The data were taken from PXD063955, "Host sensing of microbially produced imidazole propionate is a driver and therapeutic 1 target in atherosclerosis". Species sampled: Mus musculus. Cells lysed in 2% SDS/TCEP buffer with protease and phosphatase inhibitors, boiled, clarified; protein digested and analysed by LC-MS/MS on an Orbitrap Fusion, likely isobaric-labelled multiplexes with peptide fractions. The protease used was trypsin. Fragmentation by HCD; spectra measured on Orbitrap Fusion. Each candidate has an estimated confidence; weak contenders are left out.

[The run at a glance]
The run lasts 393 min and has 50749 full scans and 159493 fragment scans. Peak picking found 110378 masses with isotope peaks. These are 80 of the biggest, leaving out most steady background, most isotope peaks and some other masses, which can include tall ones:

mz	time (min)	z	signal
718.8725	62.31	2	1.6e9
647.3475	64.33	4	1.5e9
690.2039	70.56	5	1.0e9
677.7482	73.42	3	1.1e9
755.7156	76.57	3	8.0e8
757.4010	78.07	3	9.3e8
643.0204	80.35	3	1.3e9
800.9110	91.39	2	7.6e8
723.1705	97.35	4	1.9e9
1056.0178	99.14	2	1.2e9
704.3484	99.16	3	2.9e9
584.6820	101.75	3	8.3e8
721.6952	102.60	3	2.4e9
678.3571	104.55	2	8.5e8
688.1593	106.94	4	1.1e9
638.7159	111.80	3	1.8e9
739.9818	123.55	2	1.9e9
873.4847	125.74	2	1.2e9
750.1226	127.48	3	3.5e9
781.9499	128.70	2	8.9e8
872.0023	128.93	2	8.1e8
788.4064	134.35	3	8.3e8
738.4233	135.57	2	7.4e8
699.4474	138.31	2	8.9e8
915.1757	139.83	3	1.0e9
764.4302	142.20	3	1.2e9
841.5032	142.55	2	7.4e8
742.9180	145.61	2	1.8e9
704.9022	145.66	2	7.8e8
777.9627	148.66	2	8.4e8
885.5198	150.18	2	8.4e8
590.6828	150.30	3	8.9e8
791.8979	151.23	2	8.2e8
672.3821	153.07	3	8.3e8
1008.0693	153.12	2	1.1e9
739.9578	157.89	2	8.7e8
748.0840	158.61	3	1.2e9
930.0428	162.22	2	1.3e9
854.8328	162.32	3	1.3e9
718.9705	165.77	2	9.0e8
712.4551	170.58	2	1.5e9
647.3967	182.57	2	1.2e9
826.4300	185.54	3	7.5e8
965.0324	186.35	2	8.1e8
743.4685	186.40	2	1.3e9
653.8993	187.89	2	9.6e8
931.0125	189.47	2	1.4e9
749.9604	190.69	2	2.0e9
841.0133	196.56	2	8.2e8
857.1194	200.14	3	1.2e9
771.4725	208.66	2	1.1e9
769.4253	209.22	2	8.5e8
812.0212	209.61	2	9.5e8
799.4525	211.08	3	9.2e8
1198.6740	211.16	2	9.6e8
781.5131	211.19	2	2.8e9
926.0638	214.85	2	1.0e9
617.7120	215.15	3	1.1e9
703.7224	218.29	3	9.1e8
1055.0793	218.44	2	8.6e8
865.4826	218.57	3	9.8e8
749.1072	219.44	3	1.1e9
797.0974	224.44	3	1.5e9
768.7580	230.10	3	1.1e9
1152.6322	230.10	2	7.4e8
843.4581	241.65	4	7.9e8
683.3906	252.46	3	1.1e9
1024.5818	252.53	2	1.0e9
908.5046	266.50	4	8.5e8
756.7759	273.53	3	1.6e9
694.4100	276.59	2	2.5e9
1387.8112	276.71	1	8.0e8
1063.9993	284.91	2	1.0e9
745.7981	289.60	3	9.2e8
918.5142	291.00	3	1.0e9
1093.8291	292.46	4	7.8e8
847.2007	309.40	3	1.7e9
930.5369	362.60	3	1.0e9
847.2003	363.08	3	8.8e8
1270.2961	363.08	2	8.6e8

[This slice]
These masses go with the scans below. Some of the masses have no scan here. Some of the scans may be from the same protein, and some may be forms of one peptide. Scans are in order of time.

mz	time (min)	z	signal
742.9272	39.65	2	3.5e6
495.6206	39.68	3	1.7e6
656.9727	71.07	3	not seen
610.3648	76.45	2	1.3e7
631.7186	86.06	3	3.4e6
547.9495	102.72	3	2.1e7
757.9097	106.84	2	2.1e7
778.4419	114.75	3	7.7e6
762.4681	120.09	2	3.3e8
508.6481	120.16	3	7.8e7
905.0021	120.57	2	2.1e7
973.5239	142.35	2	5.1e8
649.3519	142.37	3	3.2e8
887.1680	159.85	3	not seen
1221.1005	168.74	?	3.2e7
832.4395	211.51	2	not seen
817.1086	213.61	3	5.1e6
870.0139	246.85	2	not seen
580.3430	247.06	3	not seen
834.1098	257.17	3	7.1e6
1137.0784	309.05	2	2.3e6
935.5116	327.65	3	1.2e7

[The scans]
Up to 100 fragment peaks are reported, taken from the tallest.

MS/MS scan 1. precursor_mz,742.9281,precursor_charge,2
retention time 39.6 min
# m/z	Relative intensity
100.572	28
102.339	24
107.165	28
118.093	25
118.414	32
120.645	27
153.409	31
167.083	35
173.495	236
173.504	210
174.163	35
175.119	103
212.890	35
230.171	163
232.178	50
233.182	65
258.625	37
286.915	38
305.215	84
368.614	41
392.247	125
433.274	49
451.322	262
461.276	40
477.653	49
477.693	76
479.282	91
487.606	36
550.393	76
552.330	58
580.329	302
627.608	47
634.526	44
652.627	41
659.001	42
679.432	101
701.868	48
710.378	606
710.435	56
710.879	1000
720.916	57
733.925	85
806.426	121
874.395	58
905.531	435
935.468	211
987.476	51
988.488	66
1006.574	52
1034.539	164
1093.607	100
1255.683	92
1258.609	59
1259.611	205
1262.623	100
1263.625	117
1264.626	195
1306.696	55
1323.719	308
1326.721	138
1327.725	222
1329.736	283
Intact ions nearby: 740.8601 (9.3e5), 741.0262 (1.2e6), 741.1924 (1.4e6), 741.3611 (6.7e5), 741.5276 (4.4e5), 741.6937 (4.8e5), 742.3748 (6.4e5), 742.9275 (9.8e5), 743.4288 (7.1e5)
Labelled peaks: 905.531 -> y5, 580.329 -> b3, 451.322 -> y1, 935.468 -> b6, 1034.539 -> b7, 392.247 -> b1, 806.426 -> b5, 679.432 -> y3, 1093.607 -> y7, 479.282 -> b2, 733.925 -> precursor-H2O 2+, 305.215 -> cleaved tag, 550.393 -> y2, 552.330 -> a3, 1006.574 -> y6, 461.276 -> b2-H2O
Candidates:
1. (tmtpro)-SSTPEEVK(tmtpro) 99%
Source protein: Cofilin-1 (Cfl1, P18760)

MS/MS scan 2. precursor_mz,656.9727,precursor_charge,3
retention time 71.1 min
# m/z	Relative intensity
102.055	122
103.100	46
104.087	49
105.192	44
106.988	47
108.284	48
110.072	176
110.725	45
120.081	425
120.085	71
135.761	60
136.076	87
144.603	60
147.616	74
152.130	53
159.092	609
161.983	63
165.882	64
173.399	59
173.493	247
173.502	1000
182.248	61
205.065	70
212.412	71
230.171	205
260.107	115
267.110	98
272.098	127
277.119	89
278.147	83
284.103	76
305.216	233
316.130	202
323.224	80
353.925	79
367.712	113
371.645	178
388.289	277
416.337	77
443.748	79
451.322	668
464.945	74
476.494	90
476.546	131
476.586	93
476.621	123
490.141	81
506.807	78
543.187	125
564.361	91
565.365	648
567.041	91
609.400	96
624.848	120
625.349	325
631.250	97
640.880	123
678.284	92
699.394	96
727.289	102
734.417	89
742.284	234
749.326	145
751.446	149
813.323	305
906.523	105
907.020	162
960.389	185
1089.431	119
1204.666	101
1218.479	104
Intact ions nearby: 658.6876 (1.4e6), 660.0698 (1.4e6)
Labelled peaks: no assignments
Candidates: unidentified

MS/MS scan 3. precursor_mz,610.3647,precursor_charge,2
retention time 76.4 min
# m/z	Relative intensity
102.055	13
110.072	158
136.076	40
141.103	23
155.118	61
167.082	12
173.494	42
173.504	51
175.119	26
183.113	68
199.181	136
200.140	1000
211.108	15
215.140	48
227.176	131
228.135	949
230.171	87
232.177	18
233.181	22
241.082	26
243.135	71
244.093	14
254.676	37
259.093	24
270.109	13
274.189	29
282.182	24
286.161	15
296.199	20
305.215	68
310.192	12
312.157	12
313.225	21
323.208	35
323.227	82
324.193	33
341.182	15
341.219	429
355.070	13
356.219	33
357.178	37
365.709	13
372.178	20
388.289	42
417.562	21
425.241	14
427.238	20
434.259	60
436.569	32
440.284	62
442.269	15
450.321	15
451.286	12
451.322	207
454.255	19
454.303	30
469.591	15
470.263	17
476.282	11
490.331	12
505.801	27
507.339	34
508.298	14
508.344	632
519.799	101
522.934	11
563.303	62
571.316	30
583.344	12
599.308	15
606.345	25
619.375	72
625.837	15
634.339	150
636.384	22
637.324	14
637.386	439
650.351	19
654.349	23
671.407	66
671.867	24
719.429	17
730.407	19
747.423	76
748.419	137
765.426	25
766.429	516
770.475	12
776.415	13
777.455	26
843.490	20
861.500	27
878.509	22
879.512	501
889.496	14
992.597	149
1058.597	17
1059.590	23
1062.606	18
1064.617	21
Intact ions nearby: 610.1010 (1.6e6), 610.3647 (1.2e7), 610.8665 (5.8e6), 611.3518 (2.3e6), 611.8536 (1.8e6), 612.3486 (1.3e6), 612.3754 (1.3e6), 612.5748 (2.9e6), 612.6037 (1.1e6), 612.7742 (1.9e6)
Labelled peaks: 200.140 -> a2, 228.135 -> b2, 508.344 -> y2, 766.429 -> y4, 879.512 -> y5, 637.386 -> y3, 341.219 -> b3, 451.322 -> y1, 992.597 -> y6, 748.419 -> y4-H2O, 199.181 -> II-CO internal, 227.176 -> II internal, 619.375 -> y3-H2O, 243.135 -> LE internal, 305.215 -> cleaved tag, 215.140 -> LE-CO internal, 323.208 -> b3-H2O, 324.193 -> b3-NH3, 356.219 -> ILE internal, 454.303 -> b4, 861.500 -> y5-H2O, 241.082 -> EE-H2O internal, 259.093 -> EE internal, 313.225 -> a3, 372.178 -> LEE internal, 211.108 -> b2-NH3, 102.055 -> imm. E, 583.344 -> b5, 490.331 -> y2-H2O
Candidates:
1. NIILEEGK(tmtpro) 99%
Source protein: Cofilin-1 (Cfl1, P18760)

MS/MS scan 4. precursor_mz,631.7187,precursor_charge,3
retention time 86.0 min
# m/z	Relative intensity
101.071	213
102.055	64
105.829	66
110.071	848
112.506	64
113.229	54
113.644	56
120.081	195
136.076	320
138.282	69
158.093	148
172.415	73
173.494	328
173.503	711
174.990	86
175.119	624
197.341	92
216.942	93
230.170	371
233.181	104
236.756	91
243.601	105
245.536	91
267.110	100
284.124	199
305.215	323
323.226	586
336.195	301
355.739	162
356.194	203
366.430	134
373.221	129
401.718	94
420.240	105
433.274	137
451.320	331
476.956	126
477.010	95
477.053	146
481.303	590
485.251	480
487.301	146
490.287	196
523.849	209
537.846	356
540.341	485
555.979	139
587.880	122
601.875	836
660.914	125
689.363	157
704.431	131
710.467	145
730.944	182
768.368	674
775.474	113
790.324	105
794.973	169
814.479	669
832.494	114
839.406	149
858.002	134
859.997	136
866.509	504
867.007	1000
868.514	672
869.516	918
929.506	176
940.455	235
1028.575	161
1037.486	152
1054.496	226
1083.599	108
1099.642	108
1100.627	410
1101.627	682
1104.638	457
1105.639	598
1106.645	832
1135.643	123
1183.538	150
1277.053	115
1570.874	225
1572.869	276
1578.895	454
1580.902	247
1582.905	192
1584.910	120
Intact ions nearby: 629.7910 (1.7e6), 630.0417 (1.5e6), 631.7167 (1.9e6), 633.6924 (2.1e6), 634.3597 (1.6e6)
Labelled peaks: 814.479 -> y7, 175.119 -> y1, 540.341 -> b4 2+, 305.215 -> cleaved tag, 101.071 -> imm. Q, 356.194 -> y3-NH3, 730.944 -> y10 2+, 929.506 -> y8, 1028.575 -> y9, 158.093 -> y1-NH3, 433.274 -> b1, 704.431 -> b7 2+, 373.221 -> y3, 660.914 -> b6 2+, 587.880 -> b5-H2O 2+
Candidates:
1. (tmtpro)-QK(tmtpro)VDLQSLPTR 90%
Source protein: Protein dpy-30 homolog (Dpy30, Q99LT0)

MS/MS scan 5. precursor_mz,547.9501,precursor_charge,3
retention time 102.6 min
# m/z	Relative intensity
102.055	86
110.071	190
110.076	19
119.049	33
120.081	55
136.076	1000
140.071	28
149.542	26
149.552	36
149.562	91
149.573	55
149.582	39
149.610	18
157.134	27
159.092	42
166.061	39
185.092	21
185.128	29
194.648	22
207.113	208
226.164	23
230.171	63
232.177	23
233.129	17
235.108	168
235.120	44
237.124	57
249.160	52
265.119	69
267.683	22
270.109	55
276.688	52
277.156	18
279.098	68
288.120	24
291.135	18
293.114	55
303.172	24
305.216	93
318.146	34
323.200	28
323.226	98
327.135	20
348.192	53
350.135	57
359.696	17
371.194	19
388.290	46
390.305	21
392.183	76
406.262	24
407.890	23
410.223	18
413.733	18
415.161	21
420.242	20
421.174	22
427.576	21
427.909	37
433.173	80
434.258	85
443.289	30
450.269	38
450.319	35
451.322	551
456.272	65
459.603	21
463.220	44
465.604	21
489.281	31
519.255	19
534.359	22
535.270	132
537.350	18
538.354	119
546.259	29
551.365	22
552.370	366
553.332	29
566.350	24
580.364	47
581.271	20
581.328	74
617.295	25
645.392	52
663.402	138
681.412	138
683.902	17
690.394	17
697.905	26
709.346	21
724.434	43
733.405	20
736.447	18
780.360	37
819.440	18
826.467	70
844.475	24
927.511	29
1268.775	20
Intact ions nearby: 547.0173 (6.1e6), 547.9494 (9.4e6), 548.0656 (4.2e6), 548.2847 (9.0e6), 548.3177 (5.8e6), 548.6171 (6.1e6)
Labelled peaks: 136.076 -> imm. Y, 451.322 -> y1, 552.370 -> y2, 207.113 -> a2, 235.108 -> b2, 681.412 -> y3, 663.402 -> y3-H2O, 305.216 -> cleaved tag, 102.055 -> imm. E, 392.183 -> LYD internal, 826.467 -> y4-H2O, 265.119 -> TY internal, 279.098 -> YD internal, 237.124 -> TY-CO internal, 350.135 -> YDA internal, 293.114 -> YE internal, 270.109 -> DAT-H2O internal, 348.192 -> b3, 249.160 -> LY-CO internal, 276.688 -> y2 2+, 463.220 -> ALYD internal, 780.360 -> b7-H2O, 185.128 -> AL internal, 927.511 -> y5-H2O, 157.134 -> AL-CO internal, 844.475 -> y4, 288.120 -> DAT internal, 226.164 -> y1 2+, 267.683 -> y2-H2O 2+, 534.359 -> y2-H2O, 413.733 -> y4-H2O 2+, 277.156 -> LY internal
Candidates:
1. YALYDATYETK(tmtpro) 99%
Source protein: Cofilin-1 (Cfl1, P18760) (or a close relative)

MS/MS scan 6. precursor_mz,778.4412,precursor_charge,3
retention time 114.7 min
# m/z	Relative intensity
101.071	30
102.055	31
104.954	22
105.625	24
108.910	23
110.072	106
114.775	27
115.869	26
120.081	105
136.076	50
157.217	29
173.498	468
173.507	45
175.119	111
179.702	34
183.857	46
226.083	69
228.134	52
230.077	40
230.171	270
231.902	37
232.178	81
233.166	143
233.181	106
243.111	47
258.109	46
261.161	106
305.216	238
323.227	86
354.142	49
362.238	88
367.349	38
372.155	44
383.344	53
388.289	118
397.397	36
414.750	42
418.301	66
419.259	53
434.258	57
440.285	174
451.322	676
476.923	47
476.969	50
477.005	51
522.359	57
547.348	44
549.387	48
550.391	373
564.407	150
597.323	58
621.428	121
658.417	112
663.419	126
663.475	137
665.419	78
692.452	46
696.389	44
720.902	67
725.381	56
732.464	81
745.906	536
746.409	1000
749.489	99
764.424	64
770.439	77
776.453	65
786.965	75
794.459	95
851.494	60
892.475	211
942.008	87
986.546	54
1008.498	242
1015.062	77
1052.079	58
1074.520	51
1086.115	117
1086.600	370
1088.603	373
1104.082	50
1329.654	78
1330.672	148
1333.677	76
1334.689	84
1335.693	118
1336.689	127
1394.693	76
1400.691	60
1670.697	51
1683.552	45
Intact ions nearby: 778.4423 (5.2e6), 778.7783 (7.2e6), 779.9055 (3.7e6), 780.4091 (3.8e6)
Labelled peaks: 746.409 -> b5-H2O, 451.322 -> y1, 550.391 -> y2, 1008.498 -> b7, 305.216 -> cleaved tag, 892.475 -> b11 2+, 663.419 -> y6 2+, 120.081 -> imm. F, 794.459 -> y4, 362.238 -> b1, 942.008 -> b12 2+, 665.419 -> y3, 770.439 -> b9 2+, 720.902 -> b8 2+, 776.453 -> y4-H2O, 764.424 -> b5, 986.546 -> y12 2+, 419.259 -> b2, 102.055 -> imm. E
Candidates:
1. (tmtpro)-GGPFTEDK(tmtpro)VEDVK(tmtpro) 99%
Source protein: Solute carrier family 15 member 4 (Slc15a4, Q91W98)

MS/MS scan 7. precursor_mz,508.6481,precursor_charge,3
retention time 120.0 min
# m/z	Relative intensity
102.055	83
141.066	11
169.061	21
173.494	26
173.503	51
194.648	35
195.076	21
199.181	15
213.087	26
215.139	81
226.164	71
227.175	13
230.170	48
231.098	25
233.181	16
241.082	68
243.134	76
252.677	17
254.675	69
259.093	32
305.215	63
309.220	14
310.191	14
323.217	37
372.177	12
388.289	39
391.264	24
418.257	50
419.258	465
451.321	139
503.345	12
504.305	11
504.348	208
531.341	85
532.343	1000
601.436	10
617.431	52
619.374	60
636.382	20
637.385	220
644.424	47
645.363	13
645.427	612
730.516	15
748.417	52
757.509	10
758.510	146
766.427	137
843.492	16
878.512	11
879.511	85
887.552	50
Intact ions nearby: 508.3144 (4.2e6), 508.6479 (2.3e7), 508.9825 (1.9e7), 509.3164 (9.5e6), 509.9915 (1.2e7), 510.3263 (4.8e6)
Against scan 3, this peptide measures about 304.21 Da heavier. Recurring here: that scan's y1, y3, y4 and y5. Moved by the same mass: scan 3's b2 to 532.343, b3 to 645.427, b4 to 758.510, b5 to 887.552.
Labelled peaks: 532.343 -> b2, 645.427 -> b3, 419.258 -> b1, 637.385 -> y3, 504.348 -> a2, 758.510 -> b4, 451.321 -> y1, 766.427 -> y4, 879.511 -> y5, 102.055 -> imm. E, 215.139 -> LE-CO internal, 243.134 -> LE internal, 226.164 -> y1 2+, 254.675 -> y2 2+, 241.082 -> EE-H2O internal, 305.215 -> cleaved tag, 619.374 -> y3-H2O, 748.417 -> y4-H2O, 617.431 -> a3, 887.552 -> b5, 259.093 -> EE internal, 231.098 -> EE-CO internal, 391.264 -> a1, 730.516 -> a4, 199.181 -> II-CO internal, 310.191 -> y3-H2O 2+, 227.175 -> II internal, 372.177 -> LEE internal
Candidates:
1. (tmtpro)-NIILEEGK(tmtpro) 99%
Source protein: Cofilin-1 (Cfl1, P18760)

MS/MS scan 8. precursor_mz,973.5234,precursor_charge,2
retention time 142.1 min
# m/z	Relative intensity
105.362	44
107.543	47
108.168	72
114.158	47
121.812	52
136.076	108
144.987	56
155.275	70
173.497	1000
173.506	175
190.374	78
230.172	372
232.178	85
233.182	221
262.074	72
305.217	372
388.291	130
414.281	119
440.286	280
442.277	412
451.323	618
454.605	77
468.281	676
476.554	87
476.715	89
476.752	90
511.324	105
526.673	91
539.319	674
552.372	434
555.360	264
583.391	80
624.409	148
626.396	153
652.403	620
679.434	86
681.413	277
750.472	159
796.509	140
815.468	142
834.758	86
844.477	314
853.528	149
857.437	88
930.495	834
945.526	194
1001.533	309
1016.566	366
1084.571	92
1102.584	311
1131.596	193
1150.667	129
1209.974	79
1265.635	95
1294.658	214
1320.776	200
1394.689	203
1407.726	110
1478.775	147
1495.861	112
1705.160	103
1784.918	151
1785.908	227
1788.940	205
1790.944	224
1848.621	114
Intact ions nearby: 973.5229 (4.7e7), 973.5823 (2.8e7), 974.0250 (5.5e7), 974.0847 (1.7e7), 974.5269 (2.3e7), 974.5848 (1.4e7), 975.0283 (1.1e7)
Against scan 5, this peptide measures about 304.20 Da heavier. Recurring here: scan 5's y1, y2, y3 and y4. Shifted by that mass: scan 5's b2 to 539.319, b3 to 652.403.
Labelled peaks: 930.495 -> b5, 468.281 -> b1, 539.319 -> b2, 652.403 -> b3, 451.323 -> y1, 552.372 -> y2, 305.217 -> cleaved tag, 1016.566 -> y6, 844.477 -> y4, 1102.584 -> b7, 1001.533 -> b6, 440.286 -> a1, 681.413 -> y3, 1294.658 -> y8, 1394.689 -> b9, 945.526 -> y5, 1131.596 -> y7, 624.409 -> a3, 1478.775 -> y10, 815.468 -> b4, 136.076 -> imm. Y, 511.324 -> a2, 1265.635 -> b8, 1084.571 -> b7-H2O
Candidates:
1. (tmtpro)-YALYDATYETK(tmtpro) 99%
Source protein: Cofilin-1 (Cfl1, P18760) (or a close relative)
Another precursor seems to contribute: (tmtpro)-HLAGLGLTEAIDK(tmtpro) (2+, m/z 973.59): 555.360 -> b2, 626.396 -> b3, 679.434 -> y3, 750.472 -> y4, 796.509 -> b5, 853.528 -> b6, 1150.667 -> y8, 1320.776 -> y10, 1495.861 -> b12

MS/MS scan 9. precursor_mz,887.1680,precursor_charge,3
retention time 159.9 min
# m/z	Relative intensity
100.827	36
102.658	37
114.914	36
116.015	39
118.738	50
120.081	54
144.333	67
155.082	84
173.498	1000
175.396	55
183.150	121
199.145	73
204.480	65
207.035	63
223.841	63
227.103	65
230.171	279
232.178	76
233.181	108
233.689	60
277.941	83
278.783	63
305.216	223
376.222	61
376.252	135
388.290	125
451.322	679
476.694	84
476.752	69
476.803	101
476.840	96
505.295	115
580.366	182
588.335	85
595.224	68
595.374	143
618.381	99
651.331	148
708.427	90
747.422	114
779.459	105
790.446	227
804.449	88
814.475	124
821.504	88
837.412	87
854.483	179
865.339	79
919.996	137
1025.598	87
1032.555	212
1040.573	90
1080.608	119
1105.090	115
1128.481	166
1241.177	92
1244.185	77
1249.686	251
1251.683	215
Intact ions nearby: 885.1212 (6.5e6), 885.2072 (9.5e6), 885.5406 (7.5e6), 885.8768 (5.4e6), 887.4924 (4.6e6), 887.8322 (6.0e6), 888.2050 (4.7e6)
Labelled peaks: 451.322 -> y1, 790.446 -> b9 2+, 305.216 -> cleaved tag, 1032.555 -> b7, 580.366 -> y2, 854.483 -> b10 2+, 919.996 -> b11 2+, 376.252 -> b1, 814.475 -> y8 2+, 1080.608 -> y6, 1105.090 -> b14 2+, 505.295 -> b2, 747.422 -> b4, 618.381 -> b3, 708.427 -> y3, 1040.573 -> b13 2+, 821.504 -> y4, 804.449 -> b5
Candidates:
1. (tmtpro)-AELEGLDK(tmtpro)DQMLQEK(tmtpro) 99%
Source protein: Myocardin-related transcription factor A (Mrtfa, Q8K4J6)

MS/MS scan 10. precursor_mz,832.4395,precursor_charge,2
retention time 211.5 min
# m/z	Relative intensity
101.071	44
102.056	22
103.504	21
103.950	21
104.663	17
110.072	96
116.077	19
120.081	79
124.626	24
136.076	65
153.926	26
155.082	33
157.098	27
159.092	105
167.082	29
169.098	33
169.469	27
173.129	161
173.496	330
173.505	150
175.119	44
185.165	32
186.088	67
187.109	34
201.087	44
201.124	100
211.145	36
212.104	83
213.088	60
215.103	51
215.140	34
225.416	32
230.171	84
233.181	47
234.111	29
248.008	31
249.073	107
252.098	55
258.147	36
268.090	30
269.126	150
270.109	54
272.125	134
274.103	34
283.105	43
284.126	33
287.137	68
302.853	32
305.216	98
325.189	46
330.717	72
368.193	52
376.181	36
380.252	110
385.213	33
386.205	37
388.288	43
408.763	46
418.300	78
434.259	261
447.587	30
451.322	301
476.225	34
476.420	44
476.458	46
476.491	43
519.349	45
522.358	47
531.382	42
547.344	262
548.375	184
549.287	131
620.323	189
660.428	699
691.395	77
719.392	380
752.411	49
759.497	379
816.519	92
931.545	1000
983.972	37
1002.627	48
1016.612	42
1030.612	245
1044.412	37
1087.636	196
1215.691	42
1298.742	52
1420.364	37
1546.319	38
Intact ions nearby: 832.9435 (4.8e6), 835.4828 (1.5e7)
Labelled peaks: 931.545 -> b6, 660.428 -> b3, 759.497 -> b4, 547.344 -> b2, 434.259 -> b1, 1030.612 -> b7, 1087.636 -> b8, 269.126 -> GQT-H2O internal, 272.125 -> VGD internal, 249.073 -> y2, 305.216 -> cleaved tag, 816.519 -> b5, 287.137 -> GQT internal, 1298.742 -> b10-H2O, 1002.627 -> a7, 519.349 -> a2, 101.071 -> imm. Q, 1215.691 -> b9, 386.205 -> VGQT internal, 385.213 -> LVGD internal, 102.056 -> imm. E
Candidates:
1. (tmtpro)-EILVGDVGQTVDD 99%
Source protein: Cofilin-1 (Cfl1, P18760)

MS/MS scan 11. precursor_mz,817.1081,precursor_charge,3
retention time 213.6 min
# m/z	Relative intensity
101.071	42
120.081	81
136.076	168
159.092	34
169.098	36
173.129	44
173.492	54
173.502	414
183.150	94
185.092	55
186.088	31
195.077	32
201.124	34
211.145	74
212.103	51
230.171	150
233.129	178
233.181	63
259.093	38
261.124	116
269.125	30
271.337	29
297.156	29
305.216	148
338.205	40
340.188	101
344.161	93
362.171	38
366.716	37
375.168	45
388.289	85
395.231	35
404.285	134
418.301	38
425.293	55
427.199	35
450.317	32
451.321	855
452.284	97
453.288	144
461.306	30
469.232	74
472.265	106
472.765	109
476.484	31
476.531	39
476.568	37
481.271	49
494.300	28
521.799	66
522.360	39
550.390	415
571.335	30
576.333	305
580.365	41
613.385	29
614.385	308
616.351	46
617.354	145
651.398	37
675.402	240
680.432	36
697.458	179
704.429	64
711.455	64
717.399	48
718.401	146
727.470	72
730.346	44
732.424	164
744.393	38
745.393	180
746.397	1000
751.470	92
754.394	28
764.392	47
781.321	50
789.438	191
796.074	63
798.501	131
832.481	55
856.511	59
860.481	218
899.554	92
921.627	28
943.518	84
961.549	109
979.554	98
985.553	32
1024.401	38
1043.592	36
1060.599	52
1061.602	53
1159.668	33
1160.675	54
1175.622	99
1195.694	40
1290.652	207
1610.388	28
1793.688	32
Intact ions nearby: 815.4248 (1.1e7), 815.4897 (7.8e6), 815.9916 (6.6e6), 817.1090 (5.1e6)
Labelled peaks: 451.321 -> y1, 550.390 -> y2, 576.333 -> b3, 675.402 -> b4, 860.481 -> b6, 1290.652 -> b10, 697.458 -> y3, 136.076 -> imm. Y, 732.424 -> b5, 305.216 -> cleaved tag, 404.285 -> b1, 798.501 -> y4, 1175.622 -> b9, 344.161 -> PYT-H2O internal, 899.554 -> y5, 943.518 -> b7-H2O, 120.081 -> imm. F, 704.429 -> a5, 832.481 -> a6, 1061.602 -> b8 M+1, 1060.599 -> b8, 101.071 -> imm. Q, 362.171 -> PYT internal, 680.432 -> y3-NH3, 1159.668 -> y7, 571.335 -> y7-H2O 2+, 461.306 -> b2
Candidates:
1. (tmtpro)-VGDVGQTVDDPYTTFVK(tmtpro) 99%
Source protein: Cofilin-1 (Cfl1, P18760)

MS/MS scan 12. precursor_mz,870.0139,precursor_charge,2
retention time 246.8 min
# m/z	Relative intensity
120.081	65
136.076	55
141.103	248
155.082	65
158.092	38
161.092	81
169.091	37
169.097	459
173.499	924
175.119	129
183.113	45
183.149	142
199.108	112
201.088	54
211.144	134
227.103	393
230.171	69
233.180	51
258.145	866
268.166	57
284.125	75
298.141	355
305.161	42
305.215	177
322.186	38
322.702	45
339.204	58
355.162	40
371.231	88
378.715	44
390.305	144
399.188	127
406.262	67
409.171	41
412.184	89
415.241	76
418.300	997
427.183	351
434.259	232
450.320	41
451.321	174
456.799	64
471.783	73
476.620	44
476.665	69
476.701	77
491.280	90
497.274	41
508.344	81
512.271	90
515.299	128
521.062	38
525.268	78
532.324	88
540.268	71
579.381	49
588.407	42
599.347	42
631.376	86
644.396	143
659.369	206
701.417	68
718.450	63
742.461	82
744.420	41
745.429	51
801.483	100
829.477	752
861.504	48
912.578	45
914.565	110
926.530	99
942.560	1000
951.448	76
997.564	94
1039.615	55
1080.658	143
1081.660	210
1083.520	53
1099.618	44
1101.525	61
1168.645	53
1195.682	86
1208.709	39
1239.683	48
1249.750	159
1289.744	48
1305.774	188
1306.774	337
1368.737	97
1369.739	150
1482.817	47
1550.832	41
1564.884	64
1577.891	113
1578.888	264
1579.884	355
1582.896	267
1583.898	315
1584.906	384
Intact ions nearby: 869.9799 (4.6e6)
Labelled peaks: 434.259 -> b1, 659.369 -> b4, 1305.774 -> y13, 305.215 -> cleaved tag, 1080.658 -> y10, 175.119 -> y1, 515.299 -> y4-NH3, 926.530 -> b7, 997.564 -> b8, 491.280 -> b2, 532.324 -> y4, 631.376 -> a4, 742.461 -> y6, 406.262 -> a1, 120.081 -> imm. F, 861.504 -> precursor-NH3 2+, 305.161 -> y2-NH3, 322.186 -> y2, 158.092 -> y1-NH3
Candidates:
1. (tmtpro)-EGPAPLGAPLPIFR 90%
Source protein: Fatty acid desaturase 3 (Fads3, Q9JJE7)

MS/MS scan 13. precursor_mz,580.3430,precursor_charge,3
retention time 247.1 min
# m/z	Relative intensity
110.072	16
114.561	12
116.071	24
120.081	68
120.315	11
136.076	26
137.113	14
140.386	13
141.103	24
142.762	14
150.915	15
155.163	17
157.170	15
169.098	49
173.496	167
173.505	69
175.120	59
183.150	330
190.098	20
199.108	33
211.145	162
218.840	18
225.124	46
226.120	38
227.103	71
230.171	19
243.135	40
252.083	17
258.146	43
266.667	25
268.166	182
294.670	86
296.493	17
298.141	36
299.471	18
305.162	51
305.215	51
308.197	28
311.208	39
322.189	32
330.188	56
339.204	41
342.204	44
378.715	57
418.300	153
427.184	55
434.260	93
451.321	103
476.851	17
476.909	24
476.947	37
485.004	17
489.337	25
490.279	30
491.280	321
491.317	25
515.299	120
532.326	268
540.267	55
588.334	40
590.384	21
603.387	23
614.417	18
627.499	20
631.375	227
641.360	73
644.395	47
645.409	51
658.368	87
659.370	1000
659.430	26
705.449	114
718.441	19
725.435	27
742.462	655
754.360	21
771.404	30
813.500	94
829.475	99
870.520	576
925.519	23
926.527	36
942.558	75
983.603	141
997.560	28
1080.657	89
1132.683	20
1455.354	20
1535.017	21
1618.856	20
The same neutral mass as scan 12, in a different charge state and at about the same time. Shared peaks include scan 12's b4, b7, b8, y1, y2, y4, y6 and y10.
Labelled peaks: 659.370 -> b4, 742.462 -> y6, 870.520 -> y8, 183.150 -> PL-CO internal, 491.280 -> b2, 532.326 -> y4, 631.375 -> a4, 268.166 -> PLG internal, 211.145 -> PL internal, 983.603 -> y9, 515.299 -> y4-NH3, 813.500 -> y7, 434.260 -> b1, 1080.657 -> y10, 641.360 -> b4-H2O, 120.081 -> imm. F, 175.120 -> y1, 305.215 -> cleaved tag, 645.409 -> y5, 305.162 -> y2-NH3, 169.098 -> PA internal, 339.204 -> APLG internal, 588.334 -> b3, 226.120 -> GPA internal, 926.527 -> b7, 322.189 -> y2, 308.197 -> PLP internal, 997.560 -> b8, 725.435 -> y6-NH3, 266.667 -> y4 2+, 141.103 -> PA-CO internal
Candidates:
1. (tmtpro)-EGPAPLGAPLPIFR 99%
Source protein: Fatty acid desaturase 3 (Fads3, Q9JJE7)

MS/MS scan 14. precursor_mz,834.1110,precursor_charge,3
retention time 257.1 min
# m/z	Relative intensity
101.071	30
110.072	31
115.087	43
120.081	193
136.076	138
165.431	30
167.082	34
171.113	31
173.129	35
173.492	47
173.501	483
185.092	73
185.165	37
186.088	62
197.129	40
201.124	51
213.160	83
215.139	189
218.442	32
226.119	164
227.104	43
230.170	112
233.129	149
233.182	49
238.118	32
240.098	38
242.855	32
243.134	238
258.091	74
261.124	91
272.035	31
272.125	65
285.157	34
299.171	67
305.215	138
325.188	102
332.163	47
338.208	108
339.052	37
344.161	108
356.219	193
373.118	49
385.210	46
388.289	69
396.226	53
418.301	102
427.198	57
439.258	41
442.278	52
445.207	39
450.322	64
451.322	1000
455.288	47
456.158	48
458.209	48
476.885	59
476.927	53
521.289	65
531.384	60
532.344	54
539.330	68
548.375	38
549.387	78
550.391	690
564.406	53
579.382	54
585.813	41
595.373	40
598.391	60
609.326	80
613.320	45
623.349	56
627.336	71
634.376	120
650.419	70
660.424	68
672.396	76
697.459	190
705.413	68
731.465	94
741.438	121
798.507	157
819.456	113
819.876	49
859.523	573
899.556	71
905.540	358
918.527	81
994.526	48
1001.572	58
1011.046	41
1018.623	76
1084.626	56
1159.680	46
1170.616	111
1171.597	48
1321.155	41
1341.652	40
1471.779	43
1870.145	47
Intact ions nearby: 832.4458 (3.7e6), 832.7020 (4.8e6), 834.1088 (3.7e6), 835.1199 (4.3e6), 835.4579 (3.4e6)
Against scan 11, the neutral mass is about 51.01 Da heavier. Recurring here: scan 11's y1, y2, y3, y4, y5 and y7. Moved by the same mass: scan 11's b1 to 455.288 (b4 here), b3 to 627.336 (b6 here), b10 to 1341.652 (b13 here).
Labelled peaks: 451.322 -> y1, 550.391 -> y2, 243.134 -> b2, 120.081 -> imm. F, 356.219 -> b3, 697.459 -> y3, 215.139 -> a2, 798.507 -> y4, 305.215 -> cleaved tag, 136.076 -> imm. Y, 338.208 -> b3-H2O, 609.326 -> b6-H2O, 899.556 -> y5, 627.336 -> b6, 272.125 -> VGD internal, 994.526 -> b10-H2O, 455.288 -> b4, 1159.680 -> y7, 385.210 -> LVGD internal, 1471.779 -> y10-NH3, 1341.652 -> b13, 285.157 -> VGQ internal, 101.071 -> imm. Q
Candidates:
1. EILVGDVGQTVDDPYTTFVK(tmtpro) 99%
Source protein: Cofilin-1 (Cfl1, P18760)

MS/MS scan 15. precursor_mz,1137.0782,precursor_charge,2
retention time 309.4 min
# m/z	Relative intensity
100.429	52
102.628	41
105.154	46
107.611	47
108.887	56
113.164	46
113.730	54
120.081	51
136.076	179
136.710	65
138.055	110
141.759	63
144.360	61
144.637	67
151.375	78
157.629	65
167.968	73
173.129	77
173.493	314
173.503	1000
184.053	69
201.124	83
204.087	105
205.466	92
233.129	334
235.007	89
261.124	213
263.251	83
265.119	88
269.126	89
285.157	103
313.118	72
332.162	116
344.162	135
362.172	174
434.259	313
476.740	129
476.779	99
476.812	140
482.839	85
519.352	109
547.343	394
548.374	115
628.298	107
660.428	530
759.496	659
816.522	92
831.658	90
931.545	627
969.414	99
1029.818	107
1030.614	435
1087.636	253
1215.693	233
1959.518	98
Compared with scan 10, this peptide measures about 609.28 Da heavier. Recurring here: scan 10's b2, b3, b4, b5, b6, b7, b8 and b9.
Labelled peaks: 759.496 -> b4, 931.545 -> b6, 660.428 -> b3, 1030.614 -> b7, 547.343 -> b2, 233.129 -> PY-CO internal, 434.259 -> b1, 1087.636 -> b8, 1215.693 -> b9, 261.124 -> PY internal, 136.076 -> imm. Y, 362.172 -> PYT internal, 344.162 -> PYT-H2O internal, 519.352 -> a2, 628.298 -> y5, 285.157 -> VGQ internal, 816.522 -> b5, 265.119 -> YT internal, 201.124 -> TV internal, 173.129 -> TV-CO internal, 120.081 -> imm. F
Candidates:
1. (tmtpro)-EILVGDVGQTVDDPYTTF 99%
Source protein: Cofilin-1 (Cfl1, P18760)

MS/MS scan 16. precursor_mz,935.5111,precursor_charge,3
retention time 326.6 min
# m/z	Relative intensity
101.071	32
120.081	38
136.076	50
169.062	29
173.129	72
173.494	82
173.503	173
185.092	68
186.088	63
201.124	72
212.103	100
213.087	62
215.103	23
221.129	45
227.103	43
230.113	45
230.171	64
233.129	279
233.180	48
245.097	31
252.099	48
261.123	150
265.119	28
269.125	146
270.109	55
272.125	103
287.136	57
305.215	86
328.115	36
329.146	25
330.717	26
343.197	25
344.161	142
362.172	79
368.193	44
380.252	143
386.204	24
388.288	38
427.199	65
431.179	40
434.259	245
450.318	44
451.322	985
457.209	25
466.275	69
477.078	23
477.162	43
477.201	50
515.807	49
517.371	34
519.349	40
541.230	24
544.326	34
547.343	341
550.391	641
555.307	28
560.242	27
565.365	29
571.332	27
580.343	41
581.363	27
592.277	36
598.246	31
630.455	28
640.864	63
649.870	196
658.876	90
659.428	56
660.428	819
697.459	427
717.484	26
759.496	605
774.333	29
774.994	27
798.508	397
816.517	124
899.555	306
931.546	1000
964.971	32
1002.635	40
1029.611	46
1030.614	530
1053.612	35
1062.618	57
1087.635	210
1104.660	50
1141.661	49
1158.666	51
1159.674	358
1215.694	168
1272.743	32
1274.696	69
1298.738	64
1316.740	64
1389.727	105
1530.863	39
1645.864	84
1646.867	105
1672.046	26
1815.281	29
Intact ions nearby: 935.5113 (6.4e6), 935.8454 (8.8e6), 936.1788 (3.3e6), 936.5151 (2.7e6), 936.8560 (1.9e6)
Relative to scan 14, this peptide measures about 304.20 Da heavier. The peaks in common include scan 14's y1, y2, y3, y4, y5 and y7. Moved by the same mass: that scan's b2 to 547.343, b3 to 660.428, b4 to 759.496, b6 to 931.546, b13 to 1645.864.
Labelled peaks: 931.546 -> b6, 451.322 -> y1, 660.428 -> b3, 550.391 -> y2, 759.496 -> b4, 1030.614 -> b7, 697.459 -> y3, 798.508 -> y4, 1159.674 -> y7, 547.343 -> b2, 899.555 -> y5, 233.129 -> PY-CO internal, 434.259 -> b1, 1087.635 -> b8, 1215.694 -> b9, 261.123 -> PY internal, 269.125 -> GQT-H2O internal, 344.161 -> PYT-H2O internal, 816.517 -> b5, 1646.867 -> b13 M+1, 1389.727 -> y9, 272.125 -> VGD internal, 212.103 -> QT-H2O internal, 305.215 -> cleaved tag, 1645.864 -> b13, 362.172 -> PYT internal, 201.124 -> TV internal, 173.129 -> TV-CO internal, 1274.696 -> y8, 185.092 -> DP-CO internal, 1316.740 -> b10, 1298.738 -> b10-H2O, 186.088 -> GQ internal, 213.087 -> DP internal, 1062.618 -> y6, 287.136 -> GQT internal, 136.076 -> imm. Y, 477.201 -> DPYT internal, 1141.661 -> y7-H2O, 230.113 -> QT internal, 580.343 -> y7 2+, 431.179 -> TVDD internal, 519.349 -> a2, 120.081 -> imm. F, 328.115 -> DDP internal, 101.071 -> imm. Q, 265.119 -> YT internal, 571.332 -> y7-H2O 2+, 329.146 -> GDVG internal, 386.204 -> VGQT internal, 215.103 -> DV internal
Candidates:
1. (tmtpro)-EILVGDVGQTVDDPYTTFVK(tmtpro) 99%
Source protein: Cofilin-1 (Cfl1, P18760)

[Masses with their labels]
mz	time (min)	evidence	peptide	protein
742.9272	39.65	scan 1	(tmtpro)-SSTPEEVK(tmtpro)	Cfl1
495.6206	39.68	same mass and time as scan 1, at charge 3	(tmtpro)-SSTPEEVK(tmtpro)	Cfl1
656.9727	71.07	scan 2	not assigned	-
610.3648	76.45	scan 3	NIILEEGK(tmtpro)	Cfl1
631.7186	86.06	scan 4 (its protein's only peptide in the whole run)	(tmtpro)-QK(tmtpro)VDLQSLPTR	Dpy30 (rests on one peptide)
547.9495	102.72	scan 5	YALYDATYETK(tmtpro)	Cfl1 (or a close relative)
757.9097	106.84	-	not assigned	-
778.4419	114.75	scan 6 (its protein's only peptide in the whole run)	(tmtpro)-GGPFTEDK(tmtpro)VEDVK(tmtpro)	Slc15a4 (rests on one peptide)
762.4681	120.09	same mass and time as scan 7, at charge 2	(tmtpro)-NIILEEGK(tmtpro)	Cfl1
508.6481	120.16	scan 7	(tmtpro)-NIILEEGK(tmtpro)	Cfl1
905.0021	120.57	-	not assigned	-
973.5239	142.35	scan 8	(tmtpro)-YALYDATYETK(tmtpro)	Cfl1 (or a close relative)
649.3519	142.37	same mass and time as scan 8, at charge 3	(tmtpro)-YALYDATYETK(tmtpro)	Cfl1 (or a close relative)
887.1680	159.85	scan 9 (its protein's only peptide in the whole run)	(tmtpro)-AELEGLDK(tmtpro)DQMLQEK(tmtpro)	Mrtfa (rests on one peptide)
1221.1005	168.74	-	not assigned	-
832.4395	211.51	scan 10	(tmtpro)-EILVGDVGQTVDD	Cfl1
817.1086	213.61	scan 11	(tmtpro)-VGDVGQTVDDPYTTFVK(tmtpro)	Cfl1
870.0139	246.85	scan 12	(tmtpro)-EGPAPLGAPLPIFR	Fads3
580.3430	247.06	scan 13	(tmtpro)-EGPAPLGAPLPIFR	Fads3
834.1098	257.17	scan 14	EILVGDVGQTVDDPYTTFVK(tmtpro)	Cfl1
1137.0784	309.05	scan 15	(tmtpro)-EILVGDVGQTVDDPYTTF	Cfl1
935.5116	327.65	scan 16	(tmtpro)-EILVGDVGQTVDDPYTTFVK(tmtpro)	Cfl1

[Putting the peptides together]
- Scans 1, 3, 5, 7, 8, 10, 11, 14, 15 and 16: 7 peptides of Cofilin-1 (Cfl1, P18760). These scans cover residues 23-30, 46-73 and 82-92 of its 166 residues. 1 of the peptides could also come from a close relative.